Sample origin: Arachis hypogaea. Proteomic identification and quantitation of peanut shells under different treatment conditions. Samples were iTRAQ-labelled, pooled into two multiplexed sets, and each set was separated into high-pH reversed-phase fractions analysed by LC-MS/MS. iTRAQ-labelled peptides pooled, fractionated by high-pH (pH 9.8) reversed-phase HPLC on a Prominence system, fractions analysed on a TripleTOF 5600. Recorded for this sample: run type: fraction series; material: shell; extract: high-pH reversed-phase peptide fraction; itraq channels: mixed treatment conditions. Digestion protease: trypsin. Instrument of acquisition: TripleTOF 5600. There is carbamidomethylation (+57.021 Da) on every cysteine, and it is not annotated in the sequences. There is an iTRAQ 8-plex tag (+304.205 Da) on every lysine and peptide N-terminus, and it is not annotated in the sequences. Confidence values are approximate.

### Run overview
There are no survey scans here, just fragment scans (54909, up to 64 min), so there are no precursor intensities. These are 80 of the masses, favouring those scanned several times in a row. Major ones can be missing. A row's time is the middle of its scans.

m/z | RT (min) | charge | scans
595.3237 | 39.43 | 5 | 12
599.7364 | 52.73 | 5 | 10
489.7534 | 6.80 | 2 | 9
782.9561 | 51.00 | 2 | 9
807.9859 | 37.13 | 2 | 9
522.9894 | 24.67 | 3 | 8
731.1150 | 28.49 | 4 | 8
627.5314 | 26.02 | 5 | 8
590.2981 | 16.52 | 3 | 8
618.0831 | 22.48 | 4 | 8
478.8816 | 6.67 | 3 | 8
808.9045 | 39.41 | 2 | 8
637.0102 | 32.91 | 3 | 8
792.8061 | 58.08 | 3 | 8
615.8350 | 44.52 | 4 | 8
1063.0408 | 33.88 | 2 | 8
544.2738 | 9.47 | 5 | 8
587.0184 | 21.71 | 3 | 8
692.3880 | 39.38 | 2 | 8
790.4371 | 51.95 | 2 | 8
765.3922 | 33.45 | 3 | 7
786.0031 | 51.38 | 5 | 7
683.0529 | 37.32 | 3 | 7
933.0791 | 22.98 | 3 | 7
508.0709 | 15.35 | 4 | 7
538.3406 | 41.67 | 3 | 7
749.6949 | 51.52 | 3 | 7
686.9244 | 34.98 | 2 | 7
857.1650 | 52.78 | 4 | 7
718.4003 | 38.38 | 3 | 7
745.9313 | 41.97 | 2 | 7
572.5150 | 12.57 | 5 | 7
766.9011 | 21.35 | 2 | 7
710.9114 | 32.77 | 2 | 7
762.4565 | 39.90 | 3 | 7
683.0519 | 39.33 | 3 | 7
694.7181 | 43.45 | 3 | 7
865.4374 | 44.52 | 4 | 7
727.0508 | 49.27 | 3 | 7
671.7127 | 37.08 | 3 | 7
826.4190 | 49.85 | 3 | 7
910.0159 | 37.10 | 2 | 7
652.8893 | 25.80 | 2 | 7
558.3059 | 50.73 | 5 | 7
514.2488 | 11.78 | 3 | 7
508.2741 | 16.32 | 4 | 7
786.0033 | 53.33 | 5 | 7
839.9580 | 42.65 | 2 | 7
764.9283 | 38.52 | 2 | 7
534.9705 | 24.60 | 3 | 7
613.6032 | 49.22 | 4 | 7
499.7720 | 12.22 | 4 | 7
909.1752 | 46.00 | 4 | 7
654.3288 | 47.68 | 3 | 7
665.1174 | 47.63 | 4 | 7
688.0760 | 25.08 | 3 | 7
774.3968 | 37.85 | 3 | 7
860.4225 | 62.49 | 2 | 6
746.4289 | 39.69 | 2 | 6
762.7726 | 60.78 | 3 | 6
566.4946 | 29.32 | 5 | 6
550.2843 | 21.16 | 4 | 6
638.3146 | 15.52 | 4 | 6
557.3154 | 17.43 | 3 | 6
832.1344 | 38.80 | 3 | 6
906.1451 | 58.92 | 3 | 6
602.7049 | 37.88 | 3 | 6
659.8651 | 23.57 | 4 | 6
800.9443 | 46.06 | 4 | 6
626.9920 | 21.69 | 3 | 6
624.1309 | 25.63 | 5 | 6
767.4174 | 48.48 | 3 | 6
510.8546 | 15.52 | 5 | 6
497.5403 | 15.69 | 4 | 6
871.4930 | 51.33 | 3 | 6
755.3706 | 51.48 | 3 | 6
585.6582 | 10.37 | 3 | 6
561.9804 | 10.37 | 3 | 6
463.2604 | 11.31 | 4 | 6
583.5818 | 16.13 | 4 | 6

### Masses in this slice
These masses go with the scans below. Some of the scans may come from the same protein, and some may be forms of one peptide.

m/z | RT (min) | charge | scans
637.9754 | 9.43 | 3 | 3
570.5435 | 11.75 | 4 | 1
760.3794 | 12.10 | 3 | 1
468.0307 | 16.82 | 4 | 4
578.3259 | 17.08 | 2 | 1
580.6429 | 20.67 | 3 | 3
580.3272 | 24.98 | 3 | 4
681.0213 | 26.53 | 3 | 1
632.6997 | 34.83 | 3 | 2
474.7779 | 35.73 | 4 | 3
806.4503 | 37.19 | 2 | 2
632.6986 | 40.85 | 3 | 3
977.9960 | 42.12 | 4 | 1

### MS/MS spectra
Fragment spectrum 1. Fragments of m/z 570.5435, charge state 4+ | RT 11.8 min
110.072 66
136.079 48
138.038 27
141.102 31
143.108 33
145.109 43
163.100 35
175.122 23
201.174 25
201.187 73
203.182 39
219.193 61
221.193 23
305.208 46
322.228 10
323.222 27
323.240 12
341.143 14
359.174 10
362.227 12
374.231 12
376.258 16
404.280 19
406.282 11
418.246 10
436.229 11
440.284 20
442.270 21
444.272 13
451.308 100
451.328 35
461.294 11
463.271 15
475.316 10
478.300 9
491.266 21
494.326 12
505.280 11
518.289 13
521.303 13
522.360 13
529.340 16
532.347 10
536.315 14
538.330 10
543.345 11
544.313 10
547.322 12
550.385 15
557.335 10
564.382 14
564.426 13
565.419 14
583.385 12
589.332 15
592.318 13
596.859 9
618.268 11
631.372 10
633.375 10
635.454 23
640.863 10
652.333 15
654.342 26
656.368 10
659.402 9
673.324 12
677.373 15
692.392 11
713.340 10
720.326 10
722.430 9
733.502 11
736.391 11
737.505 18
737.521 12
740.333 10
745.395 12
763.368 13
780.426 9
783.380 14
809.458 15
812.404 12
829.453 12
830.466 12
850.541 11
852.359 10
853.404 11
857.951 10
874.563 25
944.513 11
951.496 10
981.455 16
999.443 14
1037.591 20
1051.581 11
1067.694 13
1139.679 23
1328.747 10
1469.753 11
Proposed sequence: GEYESEPSSSLSDGVK
P(correct): 90%
Source protein: Protein phosphatase inhibitor (Ahy_A05g022012, A0A445CZA9)
What each peak is: 451.308 is y1, 550.385 is y2, 722.430 is y4, 809.458 is y5, 592.318 is y9++, 640.863 is y10++, 362.227 is b1, 491.266 is b2, 654.342 is b3, 783.380 is b4, 999.443 is b6, 981.455 is b6-H2O, 463.271 is a2, 305.208 is cleaved tag

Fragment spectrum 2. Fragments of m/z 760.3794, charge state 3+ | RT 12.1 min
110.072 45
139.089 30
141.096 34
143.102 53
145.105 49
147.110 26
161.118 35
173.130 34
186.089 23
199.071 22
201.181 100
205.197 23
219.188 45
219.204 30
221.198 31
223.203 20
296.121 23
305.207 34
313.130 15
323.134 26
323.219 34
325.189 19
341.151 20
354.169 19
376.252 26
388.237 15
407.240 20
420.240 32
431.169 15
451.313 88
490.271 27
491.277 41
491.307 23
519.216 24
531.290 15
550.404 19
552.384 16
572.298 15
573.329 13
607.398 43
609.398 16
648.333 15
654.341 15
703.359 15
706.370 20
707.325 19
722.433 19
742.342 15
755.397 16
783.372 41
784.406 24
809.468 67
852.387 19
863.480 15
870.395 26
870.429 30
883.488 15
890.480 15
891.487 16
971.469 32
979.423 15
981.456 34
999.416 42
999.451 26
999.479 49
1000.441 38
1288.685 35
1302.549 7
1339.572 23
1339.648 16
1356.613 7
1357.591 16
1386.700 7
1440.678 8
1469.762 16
Same neutral mass as scan 1, in a different charge state and at about the same time. The peaks in common include that scan's b2, b3, b4, b6, y1, y4 and y5.
Proposed sequence: GEYESEPSSSLSDGVK
P(correct): 99%
Source protein: Protein phosphatase inhibitor (Ahy_A05g022012, A0A445CZA9)
What each peak is: 451.313 is y1, 607.398 is y3, 722.433 is y4, 809.468 is y5, 491.277 is b2, 654.341 is b3, 783.372 is b4, 870.429 is b5, 999.451 is b6, 1357.591 is b10, 852.387 is b5-H2O, 981.456 is b6-H2O, 1339.572 is b10-H2O

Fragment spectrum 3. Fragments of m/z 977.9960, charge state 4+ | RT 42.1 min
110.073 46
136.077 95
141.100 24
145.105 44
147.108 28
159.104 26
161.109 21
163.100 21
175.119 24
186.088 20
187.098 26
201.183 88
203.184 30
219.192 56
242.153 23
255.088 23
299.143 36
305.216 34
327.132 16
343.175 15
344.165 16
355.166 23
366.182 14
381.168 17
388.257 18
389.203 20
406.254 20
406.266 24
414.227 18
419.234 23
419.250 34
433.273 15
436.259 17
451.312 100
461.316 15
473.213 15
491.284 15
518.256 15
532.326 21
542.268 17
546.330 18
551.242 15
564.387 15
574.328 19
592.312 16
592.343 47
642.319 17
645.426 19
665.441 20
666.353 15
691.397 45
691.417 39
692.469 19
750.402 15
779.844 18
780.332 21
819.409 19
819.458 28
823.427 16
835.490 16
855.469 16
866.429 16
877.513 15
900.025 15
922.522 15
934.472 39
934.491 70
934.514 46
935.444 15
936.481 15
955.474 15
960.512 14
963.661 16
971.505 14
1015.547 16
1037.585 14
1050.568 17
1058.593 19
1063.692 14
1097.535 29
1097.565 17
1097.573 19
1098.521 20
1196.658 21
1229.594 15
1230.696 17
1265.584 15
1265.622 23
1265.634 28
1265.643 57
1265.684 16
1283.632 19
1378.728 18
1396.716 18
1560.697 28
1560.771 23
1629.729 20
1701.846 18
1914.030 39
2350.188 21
Proposed sequence: TWVQDYVSLYYASDN(+0.98)EVTKDTELQK
P(correct): 65%
Other candidates: TWVQDYVSLYYASDNEVTKDTELQK via the M+1 peak (25%)
Either deamidation, or the instrument picked a heavier isotope.
Source protein: Lipoxygenase (DS421_19g647410, A0A6B9V5K7)
What each peak is (best match): 451.312 is y1, 692.469 is y3, 1037.585 is y6, 835.490 is y9++, 900.025 is y10++, 1914.030 is y11, 2350.188 is y15, 406.266 is b1, 592.343 is b2, 691.417 is b3, 819.458 is b4, 934.491 is b5, 1097.565 is b6, 1283.632 is b8, 1396.716 is b9, 574.328 is b2-H2O, 1265.643 is b8-H2O, 1378.728 is b9-H2O, 136.077 is immonium Y

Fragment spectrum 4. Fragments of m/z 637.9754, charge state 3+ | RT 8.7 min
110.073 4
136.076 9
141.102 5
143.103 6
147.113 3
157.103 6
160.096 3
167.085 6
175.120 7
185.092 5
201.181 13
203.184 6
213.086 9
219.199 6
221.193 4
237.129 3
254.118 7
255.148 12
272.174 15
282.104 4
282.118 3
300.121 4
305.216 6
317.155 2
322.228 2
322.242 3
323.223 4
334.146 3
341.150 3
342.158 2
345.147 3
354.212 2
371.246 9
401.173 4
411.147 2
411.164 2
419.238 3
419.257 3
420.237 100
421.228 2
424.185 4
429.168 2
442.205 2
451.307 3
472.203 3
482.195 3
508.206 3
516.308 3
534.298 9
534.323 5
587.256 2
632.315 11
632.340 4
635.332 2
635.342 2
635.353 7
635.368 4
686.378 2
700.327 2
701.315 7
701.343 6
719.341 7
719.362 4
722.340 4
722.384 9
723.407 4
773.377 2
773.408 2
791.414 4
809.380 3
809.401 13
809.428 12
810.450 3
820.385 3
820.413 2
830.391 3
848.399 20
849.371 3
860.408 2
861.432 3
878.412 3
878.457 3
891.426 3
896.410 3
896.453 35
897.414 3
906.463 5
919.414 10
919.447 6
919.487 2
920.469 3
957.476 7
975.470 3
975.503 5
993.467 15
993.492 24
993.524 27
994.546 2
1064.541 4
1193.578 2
Proposed sequence: DPN(+0.98)SEAPSSSTYVPR
P(correct): 95%
Source protein: Lipoxygenase (DS421_19g647410, A0A6B9V5K7)
What each peak is: 175.120 is y1, 272.174 is y2, 371.246 is y3, 534.298 is y4, 635.353 is y5, 722.384 is y6, 809.428 is y7, 896.453 is y8, 993.492 is y9, 1064.541 is y10, 1193.578 is y11, 420.237 is b1, 632.315 is b3, 719.362 is b4, 848.399 is b5, 919.447 is b6, 255.148 is y2-NH3, 354.212 is y3-NH3, 791.414 is y7-H2O, 975.503 is y9-H2O, 701.343 is b4-H2O, 830.391 is b5-H2O, 185.092 is internal PS, 213.086 is internal PN(+0.98), 300.121 is internal PN(+0.98)S, 136.076 is immonium Y, 305.216 is cleaved tag

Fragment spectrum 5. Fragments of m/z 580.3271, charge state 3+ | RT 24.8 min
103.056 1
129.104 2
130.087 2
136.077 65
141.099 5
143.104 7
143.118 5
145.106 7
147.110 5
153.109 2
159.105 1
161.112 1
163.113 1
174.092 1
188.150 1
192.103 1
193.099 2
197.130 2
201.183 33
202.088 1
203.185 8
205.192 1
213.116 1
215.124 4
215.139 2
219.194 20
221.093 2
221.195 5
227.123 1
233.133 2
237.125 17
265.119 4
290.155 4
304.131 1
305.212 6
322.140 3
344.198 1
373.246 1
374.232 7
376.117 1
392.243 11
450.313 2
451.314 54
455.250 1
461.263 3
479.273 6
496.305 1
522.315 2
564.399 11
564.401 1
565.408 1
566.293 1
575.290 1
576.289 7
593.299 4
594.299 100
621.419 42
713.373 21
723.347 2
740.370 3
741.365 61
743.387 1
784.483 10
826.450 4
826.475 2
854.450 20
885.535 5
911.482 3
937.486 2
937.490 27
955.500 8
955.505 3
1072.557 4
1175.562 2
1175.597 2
Proposed sequence: SSDFLTYGIK
P(correct): 70%
Other candidates: SSDFLTYGLK (30%)
These differ only by I and L, which have the same mass.
Source protein: Lipoxygenase (DS421_19g647410, A0A6B9V5K7)
What each peak is (best match): 451.314 is y1, 564.401 is y2, 621.419 is y3, 784.483 is y4, 885.535 is y5, 392.243 is b1, 479.273 is b2, 594.299 is b3, 741.365 is b4, 854.450 is b5, 955.505 is b6, 1175.597 is b8, 461.263 is b2-H2O, 576.289 is b3-H2O, 723.347 is b4-H2O, 937.490 is b6-H2O, 713.373 is a4, 215.139 is internal LT, 221.093 is internal YG, 265.119 is internal TY, 322.140 is internal TYG, 136.077 is immonium Y, 305.212 is cleaved tag

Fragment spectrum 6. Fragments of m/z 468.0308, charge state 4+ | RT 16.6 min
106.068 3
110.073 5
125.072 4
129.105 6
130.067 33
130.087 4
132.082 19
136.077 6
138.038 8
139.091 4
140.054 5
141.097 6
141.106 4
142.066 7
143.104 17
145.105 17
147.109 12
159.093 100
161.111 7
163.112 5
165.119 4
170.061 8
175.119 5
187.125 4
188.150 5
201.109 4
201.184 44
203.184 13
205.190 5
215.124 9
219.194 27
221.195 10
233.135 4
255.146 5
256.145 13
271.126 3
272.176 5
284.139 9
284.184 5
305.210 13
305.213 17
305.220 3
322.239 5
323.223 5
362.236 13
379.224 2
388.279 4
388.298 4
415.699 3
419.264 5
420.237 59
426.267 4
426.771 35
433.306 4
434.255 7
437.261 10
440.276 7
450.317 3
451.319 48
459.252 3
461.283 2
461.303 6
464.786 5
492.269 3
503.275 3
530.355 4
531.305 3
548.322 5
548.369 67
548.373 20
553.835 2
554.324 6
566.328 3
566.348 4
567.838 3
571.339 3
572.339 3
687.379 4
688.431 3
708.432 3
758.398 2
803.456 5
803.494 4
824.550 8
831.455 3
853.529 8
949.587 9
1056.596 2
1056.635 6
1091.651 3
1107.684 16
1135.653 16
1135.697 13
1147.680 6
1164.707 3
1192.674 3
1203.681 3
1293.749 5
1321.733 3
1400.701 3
Proposed sequence: DKPWWPK
P(correct): 99%
Source protein: Lipoxygenase (DS421_19g647410, A0A6B9V5K7)
What each peak is: 451.319 is y1, 548.369 is y2, 420.237 is b1, 426.771 is b2++, 949.587 is b3, 1135.653 is b4, 1321.733 is b5, 433.306 is y1-H2O, 530.355 is y2-H2O, 824.550 is a2, 1293.749 is a5, 159.093 is immonium W, 305.210 is cleaved tag

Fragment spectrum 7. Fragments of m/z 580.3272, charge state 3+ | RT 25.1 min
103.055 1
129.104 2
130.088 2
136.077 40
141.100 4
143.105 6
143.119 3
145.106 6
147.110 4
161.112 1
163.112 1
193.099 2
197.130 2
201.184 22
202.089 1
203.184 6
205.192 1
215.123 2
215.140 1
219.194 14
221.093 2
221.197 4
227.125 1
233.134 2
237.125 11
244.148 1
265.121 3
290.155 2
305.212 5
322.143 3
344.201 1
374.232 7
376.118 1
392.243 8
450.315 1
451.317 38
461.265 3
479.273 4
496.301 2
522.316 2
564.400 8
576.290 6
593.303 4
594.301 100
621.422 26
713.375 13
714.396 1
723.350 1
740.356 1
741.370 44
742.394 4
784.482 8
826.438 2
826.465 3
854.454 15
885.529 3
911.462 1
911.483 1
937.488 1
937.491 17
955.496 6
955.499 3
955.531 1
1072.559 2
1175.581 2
Proposed sequence: SSDFLTYGIK
P(correct): 70%
Other candidates: SSDFLTYGLK (30%)
These differ only by I and L, which have the same mass.
Source protein: Lipoxygenase (DS421_19g647410, A0A6B9V5K7)
What each peak is (best match): 451.317 is y1, 564.400 is y2, 621.422 is y3, 784.482 is y4, 885.529 is y5, 392.243 is b1, 479.273 is b2, 594.301 is b3, 741.370 is b4, 854.454 is b5, 955.499 is b6, 1175.581 is b8, 461.265 is b2-H2O, 576.290 is b3-H2O, 723.350 is b4-H2O, 937.491 is b6-H2O, 713.375 is a4, 215.140 is internal LT, 221.093 is internal YG, 136.077 is immonium Y, 305.212 is cleaved tag

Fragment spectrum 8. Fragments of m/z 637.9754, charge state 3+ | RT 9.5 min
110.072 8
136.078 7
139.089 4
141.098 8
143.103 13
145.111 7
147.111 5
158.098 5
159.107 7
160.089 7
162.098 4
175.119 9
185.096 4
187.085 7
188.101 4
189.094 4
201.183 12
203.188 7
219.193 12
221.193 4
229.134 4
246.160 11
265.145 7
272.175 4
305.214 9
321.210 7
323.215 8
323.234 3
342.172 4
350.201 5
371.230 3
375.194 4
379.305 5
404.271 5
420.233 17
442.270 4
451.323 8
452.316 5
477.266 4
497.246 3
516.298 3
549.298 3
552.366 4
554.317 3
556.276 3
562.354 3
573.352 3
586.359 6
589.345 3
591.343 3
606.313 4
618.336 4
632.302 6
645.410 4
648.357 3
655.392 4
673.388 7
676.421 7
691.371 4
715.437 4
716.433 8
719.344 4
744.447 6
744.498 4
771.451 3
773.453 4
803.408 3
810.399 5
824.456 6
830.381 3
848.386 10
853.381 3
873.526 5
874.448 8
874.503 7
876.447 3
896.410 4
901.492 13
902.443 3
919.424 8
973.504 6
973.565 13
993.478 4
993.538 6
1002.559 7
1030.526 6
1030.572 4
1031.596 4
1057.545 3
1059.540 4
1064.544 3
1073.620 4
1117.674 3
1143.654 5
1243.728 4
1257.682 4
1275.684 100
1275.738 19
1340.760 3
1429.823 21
Proposed sequence: DPN(+0.98)SEAPSSSTYVPR
P(correct): 30%
Source protein: Lipoxygenase (DS421_19g647410, A0A6B9V5K7), if the peptide is right
What each peak is: 175.119 is y1, 272.175 is y2, 371.230 is y3, 993.478 is y9, 497.246 is y9++, 1064.544 is y10, 420.233 is b1, 719.344 is b4, 848.386 is b5, 919.424 is b6, 618.336 is y5-NH3, 830.381 is b5-H2O, 632.302 is precursor-NH3+++, 136.078 is immonium Y

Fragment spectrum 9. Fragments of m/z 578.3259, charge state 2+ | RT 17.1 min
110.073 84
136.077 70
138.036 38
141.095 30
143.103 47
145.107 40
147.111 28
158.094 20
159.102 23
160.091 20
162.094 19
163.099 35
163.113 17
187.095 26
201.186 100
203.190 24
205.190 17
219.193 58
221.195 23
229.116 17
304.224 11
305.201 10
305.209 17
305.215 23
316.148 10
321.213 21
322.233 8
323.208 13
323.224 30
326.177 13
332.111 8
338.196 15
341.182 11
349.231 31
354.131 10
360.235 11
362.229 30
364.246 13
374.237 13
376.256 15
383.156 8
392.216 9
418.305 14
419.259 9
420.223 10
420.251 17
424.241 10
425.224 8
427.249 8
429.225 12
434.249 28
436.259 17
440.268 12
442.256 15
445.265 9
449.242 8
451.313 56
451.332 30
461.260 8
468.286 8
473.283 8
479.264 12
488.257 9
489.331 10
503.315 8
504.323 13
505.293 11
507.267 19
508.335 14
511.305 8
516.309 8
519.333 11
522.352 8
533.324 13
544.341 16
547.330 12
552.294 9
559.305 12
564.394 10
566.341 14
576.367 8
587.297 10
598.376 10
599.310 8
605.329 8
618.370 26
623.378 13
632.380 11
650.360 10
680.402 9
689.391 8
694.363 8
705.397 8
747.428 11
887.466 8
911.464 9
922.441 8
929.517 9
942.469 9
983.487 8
Proposed sequence: none found

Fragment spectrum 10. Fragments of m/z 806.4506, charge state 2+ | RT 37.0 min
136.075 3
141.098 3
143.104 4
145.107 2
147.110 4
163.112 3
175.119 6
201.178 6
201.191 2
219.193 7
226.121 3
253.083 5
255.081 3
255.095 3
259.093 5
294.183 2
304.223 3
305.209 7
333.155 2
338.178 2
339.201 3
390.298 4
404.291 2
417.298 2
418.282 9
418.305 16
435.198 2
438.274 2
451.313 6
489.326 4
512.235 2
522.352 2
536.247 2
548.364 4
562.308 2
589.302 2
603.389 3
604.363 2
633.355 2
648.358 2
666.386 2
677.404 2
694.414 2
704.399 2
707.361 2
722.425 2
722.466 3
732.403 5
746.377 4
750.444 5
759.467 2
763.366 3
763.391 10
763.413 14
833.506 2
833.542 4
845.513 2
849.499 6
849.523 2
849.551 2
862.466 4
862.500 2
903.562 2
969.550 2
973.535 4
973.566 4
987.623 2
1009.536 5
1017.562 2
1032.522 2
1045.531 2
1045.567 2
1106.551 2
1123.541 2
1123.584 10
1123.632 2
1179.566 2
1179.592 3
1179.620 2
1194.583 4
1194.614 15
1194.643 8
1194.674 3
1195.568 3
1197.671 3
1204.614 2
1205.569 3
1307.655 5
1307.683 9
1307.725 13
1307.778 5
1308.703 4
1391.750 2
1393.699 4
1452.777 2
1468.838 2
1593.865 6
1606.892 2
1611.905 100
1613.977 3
Proposed sequence: LANFVPLTNYR
P(correct): 99%
Source protein: Tripeptidyl-peptidase 2 (Ahy_A09g042494, A0A445BG52)
What each peak is: 175.119 is y1, 338.178 is y2, 763.413 is y6, 862.466 is y7, 1009.536 is y8, 1123.584 is y9, 562.308 is y9++, 1194.614 is y10, 418.305 is b1, 489.326 is b2, 750.444 is b4, 849.523 is b5, 435.198 is y3-NH3, 536.247 is y4-NH3, 648.358 is y5-H2O, 746.377 is y6-NH3, 1106.551 is y9-NH3, 589.302 is y10-NH3++, 390.298 is a1, 1611.905 is precursor, 333.155 is internal ANF, 136.075 is immonium Y, 305.209 is cleaved tag

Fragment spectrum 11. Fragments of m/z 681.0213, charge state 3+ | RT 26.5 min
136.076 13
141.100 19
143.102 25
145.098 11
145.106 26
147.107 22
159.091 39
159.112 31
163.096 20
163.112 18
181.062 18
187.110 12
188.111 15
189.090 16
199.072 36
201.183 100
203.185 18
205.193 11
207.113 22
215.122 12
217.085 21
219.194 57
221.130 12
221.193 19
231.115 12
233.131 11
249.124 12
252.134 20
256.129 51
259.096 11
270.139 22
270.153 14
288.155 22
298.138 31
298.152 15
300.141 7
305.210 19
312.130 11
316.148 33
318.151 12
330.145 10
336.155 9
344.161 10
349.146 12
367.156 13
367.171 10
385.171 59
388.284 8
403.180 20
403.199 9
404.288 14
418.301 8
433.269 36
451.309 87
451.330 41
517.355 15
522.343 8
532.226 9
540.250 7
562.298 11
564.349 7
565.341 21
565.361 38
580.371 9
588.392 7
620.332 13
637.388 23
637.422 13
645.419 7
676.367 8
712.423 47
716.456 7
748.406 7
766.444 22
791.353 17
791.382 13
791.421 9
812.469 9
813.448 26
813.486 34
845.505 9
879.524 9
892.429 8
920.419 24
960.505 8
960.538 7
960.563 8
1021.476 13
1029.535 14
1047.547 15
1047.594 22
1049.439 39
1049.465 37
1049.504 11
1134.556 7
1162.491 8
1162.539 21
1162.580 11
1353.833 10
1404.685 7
Proposed sequence: QENDEELLEWK
P(correct): 90%
Source protein: Tripeptidyl-peptidase 2 (Ahy_A09g042494, A0A445BG52)
What each peak is: 637.388 is y2, 766.444 is y3, 879.524 is y4, 433.269 is b1, 676.367 is b3, 791.382 is b4, 920.419 is b5, 1049.465 is b6, 1162.539 is b7, 1404.685 is b9, 892.429 is a5, 1021.476 is a6, 1134.556 is a7, 159.091 is immonium W, 305.210 is cleaved tag

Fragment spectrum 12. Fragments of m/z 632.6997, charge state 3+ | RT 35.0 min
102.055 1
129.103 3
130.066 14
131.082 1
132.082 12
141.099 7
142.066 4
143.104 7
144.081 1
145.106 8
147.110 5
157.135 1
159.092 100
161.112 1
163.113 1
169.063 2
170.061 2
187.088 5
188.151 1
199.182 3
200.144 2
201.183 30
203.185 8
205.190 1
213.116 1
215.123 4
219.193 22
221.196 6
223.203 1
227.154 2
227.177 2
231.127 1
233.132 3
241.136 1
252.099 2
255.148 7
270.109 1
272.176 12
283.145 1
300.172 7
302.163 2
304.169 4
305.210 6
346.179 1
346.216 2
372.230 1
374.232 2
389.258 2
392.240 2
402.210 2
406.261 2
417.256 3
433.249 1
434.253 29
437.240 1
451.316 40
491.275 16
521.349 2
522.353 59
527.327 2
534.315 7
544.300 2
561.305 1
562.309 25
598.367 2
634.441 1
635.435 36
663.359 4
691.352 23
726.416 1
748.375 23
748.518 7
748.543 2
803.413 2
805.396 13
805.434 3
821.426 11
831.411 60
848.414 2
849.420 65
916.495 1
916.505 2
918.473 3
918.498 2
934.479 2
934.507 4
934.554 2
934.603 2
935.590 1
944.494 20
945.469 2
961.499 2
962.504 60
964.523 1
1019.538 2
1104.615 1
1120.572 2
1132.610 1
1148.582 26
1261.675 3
Proposed sequence: EGAEGTIWLLAK
P(correct): 99%
Source protein: Lipoxygenase (DS421_19g647410, A0A6B9V5K7)
What each peak is: 451.316 is y1, 522.353 is y2, 635.435 is y3, 748.518 is y4, 934.603 is y5, 434.253 is b1, 491.275 is b2, 562.309 is b3, 691.352 is b4, 748.375 is b5, 849.420 is b6, 962.504 is b7, 1148.582 is b8, 1261.675 is b9, 544.300 is b3-H2O, 831.411 is b6-H2O, 944.494 is b7-H2O, 406.261 is a1, 534.315 is a3, 663.359 is a4, 821.426 is a6, 934.507 is a7, 272.176 is internal IW-CO, 300.172 is internal IW, 102.055 is immonium E, 159.092 is immonium W, 305.210 is cleaved tag

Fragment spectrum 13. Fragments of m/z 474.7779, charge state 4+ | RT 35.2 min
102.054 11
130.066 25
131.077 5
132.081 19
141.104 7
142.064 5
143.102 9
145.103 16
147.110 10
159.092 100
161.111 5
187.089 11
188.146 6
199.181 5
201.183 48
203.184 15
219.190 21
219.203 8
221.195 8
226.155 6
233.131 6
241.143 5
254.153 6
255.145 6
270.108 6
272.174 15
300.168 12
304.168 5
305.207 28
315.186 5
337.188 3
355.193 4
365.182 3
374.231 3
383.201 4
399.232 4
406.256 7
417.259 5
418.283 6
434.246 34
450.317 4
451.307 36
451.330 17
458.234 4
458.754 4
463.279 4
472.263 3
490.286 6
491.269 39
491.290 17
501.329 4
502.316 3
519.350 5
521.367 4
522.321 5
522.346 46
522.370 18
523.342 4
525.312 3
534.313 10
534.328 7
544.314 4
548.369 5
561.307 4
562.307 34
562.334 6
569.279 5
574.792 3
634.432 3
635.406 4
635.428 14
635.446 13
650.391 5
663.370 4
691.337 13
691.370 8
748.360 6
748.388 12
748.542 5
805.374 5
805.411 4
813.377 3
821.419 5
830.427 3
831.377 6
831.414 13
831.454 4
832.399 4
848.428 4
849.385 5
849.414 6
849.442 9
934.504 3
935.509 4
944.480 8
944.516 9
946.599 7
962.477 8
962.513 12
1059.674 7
Same neutral mass as scan 12, at another charge and at about the same time. Recurring here: that scan's b2, b3, b5, b6, b7, y2 and y3.
Proposed sequence: EGAEGTIWLLAK
P(correct): 99%
Source protein: Lipoxygenase (DS421_19g647410, A0A6B9V5K7)
What each peak is: 522.346 is y2, 635.446 is y3, 491.269 is b2, 562.307 is b3, 691.370 is b4, 748.388 is b5, 849.414 is b6, 962.513 is b7, 544.314 is b3-H2O, 831.414 is b6-H2O, 944.516 is b7-H2O, 406.256 is a1, 463.279 is a2, 534.313 is a3, 458.234 is internal GTIW, 102.054 is immonium E, 159.092 is immonium W

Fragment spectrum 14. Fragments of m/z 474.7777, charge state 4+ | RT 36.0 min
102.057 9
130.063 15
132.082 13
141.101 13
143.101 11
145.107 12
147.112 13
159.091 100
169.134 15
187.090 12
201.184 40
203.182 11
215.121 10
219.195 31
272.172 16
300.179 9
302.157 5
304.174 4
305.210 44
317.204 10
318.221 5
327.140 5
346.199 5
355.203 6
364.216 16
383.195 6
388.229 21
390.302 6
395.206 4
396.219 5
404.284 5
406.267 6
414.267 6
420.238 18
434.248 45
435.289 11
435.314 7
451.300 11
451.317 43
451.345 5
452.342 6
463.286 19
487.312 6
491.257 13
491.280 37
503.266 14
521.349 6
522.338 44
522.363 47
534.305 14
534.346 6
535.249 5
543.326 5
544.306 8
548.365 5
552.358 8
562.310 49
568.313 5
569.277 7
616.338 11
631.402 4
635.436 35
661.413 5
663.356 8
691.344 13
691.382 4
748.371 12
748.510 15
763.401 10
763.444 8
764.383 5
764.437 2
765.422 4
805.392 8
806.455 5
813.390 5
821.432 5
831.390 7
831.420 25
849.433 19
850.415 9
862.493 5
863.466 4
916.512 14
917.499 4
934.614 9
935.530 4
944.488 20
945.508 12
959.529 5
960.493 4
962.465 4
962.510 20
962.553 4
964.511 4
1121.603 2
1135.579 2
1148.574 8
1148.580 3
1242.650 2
The same precursor as scan 13. Shared peaks include scan 13's b2, b3, b5, b6, b7 and y3.
Proposed sequence: EGAEGTIWLLAK
P(correct): 99%
Source protein: Lipoxygenase (DS421_19g647410, A0A6B9V5K7)
What each peak is: 451.317 is y1, 522.363 is y2, 635.436 is y3, 318.221 is y3++, 748.510 is y4, 934.614 is y5, 434.248 is b1, 491.280 is b2, 562.310 is b3, 691.344 is b4, 748.371 is b5, 849.433 is b6, 962.510 is b7, 1148.580 is b8, 544.306 is b3-H2O, 831.420 is b6-H2O, 944.488 is b7-H2O, 406.267 is a1, 463.286 is a2, 534.305 is a3, 663.356 is a4, 159.091 is immonium W, 305.210 is cleaved tag

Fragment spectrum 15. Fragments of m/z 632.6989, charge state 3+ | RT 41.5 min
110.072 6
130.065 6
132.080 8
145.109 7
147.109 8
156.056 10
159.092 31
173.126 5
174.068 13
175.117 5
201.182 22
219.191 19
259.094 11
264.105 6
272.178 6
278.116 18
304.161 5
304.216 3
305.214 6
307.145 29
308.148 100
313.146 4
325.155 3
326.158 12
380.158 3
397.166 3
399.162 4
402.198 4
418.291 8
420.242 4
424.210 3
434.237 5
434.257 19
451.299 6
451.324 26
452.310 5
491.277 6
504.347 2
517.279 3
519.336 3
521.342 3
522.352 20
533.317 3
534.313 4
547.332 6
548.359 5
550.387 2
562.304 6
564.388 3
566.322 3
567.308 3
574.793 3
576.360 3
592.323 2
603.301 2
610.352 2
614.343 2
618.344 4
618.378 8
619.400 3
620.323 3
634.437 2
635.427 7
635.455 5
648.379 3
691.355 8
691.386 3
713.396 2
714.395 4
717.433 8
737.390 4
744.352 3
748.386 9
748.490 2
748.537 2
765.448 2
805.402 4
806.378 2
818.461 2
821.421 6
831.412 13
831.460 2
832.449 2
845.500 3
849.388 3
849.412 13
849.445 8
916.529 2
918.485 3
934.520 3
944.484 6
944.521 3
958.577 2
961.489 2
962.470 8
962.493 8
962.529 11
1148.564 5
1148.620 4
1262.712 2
The same precursor as scan 12, but 6 min later. Recurring here: scan 12's b3, b4, b5, b6, b7, y1, y2 and y3.
Proposed sequence: EGAEGTIWLLAK
P(correct): 99%
Source protein: Lipoxygenase (DS421_19g647410, A0A6B9V5K7)
What each peak is: 451.324 is y1, 522.352 is y2, 635.427 is y3, 748.537 is y4, 434.257 is b1, 491.277 is b2, 562.304 is b3, 691.355 is b4, 748.386 is b5, 849.412 is b6, 962.493 is b7, 504.347 is y2-H2O, 831.412 is b6-H2O, 944.484 is b7-H2O, 534.313 is a3, 159.092 is immonium W, 305.214 is cleaved tag

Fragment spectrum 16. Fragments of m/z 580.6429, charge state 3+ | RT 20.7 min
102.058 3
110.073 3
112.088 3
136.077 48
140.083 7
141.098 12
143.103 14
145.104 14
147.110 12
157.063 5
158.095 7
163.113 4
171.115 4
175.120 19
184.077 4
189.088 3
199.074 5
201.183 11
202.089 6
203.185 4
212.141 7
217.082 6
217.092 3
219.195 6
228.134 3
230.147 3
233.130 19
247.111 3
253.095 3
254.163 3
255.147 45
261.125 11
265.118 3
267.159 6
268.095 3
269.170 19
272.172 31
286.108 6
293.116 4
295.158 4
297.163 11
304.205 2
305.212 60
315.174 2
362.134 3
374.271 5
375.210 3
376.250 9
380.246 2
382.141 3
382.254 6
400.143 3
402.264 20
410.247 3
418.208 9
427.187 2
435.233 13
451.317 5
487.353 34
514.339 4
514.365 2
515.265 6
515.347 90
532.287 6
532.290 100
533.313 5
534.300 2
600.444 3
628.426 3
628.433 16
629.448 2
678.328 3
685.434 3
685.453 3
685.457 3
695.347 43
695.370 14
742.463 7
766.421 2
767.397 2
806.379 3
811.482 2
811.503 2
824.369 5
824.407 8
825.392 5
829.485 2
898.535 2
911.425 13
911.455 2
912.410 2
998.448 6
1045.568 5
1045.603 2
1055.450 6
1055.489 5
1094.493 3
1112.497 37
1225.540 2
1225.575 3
Proposed sequence: PILGGSSEYPYPR
P(correct): 99%
Source protein: Lipoxygenase (DS421_19g647410, A0A6B9V5K7)
What each peak is: 175.120 is y1, 272.172 is y2, 435.233 is y3, 532.287 is y4, 695.347 is y5, 824.407 is y6, 911.425 is y7, 998.448 is y8, 1055.489 is y9, 1112.497 is y10, 1225.575 is y11, 402.264 is b1, 515.347 is b2, 628.433 is b3, 685.457 is b4, 742.463 is b5, 1045.568 is b8, 158.095 is y1-NH3, 254.163 is y2-H2O, 255.147 is y2-NH3, 418.208 is y3-NH3, 515.265 is y4-NH3, 678.328 is y5-NH3, 806.379 is y6-H2O, 1094.493 is y10-H2O, 811.503 is b6-H2O, 898.535 is b7-H2O, 374.271 is a1, 487.353 is a2, 600.444 is a3, 189.088 is internal SE-CO, 217.082 is internal SE, 228.134 is internal LGG, 112.088 is immonium R-NH3, 136.077 is immonium Y, 305.212 is cleaved tag

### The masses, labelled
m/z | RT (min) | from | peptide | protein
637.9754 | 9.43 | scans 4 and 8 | DPN(+0.98)SEAPSSSTYVPR | Lipoxygenase (A0A6B9V5K7)
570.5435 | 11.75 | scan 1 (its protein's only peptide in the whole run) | GEYESEPSSSLSDGVK | Protein phosphatase inhibitor (A0A445CZA9) (rests on one peptide)
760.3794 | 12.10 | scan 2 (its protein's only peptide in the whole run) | GEYESEPSSSLSDGVK | Protein phosphatase inhibitor (A0A445CZA9) (rests on one peptide)
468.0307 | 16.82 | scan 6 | DKPWWPK | Lipoxygenase (A0A6B9V5K7)
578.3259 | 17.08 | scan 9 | not assigned | -
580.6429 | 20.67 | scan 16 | PILGGSSEYPYPR | Lipoxygenase (A0A6B9V5K7)
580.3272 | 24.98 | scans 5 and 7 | SSDFLTYGIK (I or L uncertain) | Lipoxygenase (A0A6B9V5K7)
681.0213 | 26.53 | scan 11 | QENDEELLEWK | Tripeptidyl-peptidase 2 (A0A445BG52)
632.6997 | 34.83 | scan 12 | EGAEGTIWLLAK | Lipoxygenase (A0A6B9V5K7)
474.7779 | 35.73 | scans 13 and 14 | EGAEGTIWLLAK | Lipoxygenase (A0A6B9V5K7)
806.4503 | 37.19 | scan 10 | LANFVPLTNYR | Tripeptidyl-peptidase 2 (A0A445BG52)
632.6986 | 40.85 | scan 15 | EGAEGTIWLLAK | Lipoxygenase (A0A6B9V5K7)
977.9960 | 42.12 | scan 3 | TWVQDYVSLYYASDN(+0.98)EVTKDTELQK (uncertain) | Lipoxygenase (A0A6B9V5K7)

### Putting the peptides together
- Scans 3, 4, 5, 6, 7, 12, 13, 14, 15 and 16: 6 peptides of Lipoxygenase (DS421_19g647410, A0A6B9V5K7). These scans cover residues 234-246, 258-272, 281-290, 501-512, 652-676 and 691-697 of its 867 residues. Scan 8 may belong here too.
- Scans 10 and 11: 2 peptides of Tripeptidyl-peptidase 2 (Ahy_A09g042494, A0A445BG52). These scans cover residues 330-340 and 1169-1179 of its 1391 residues.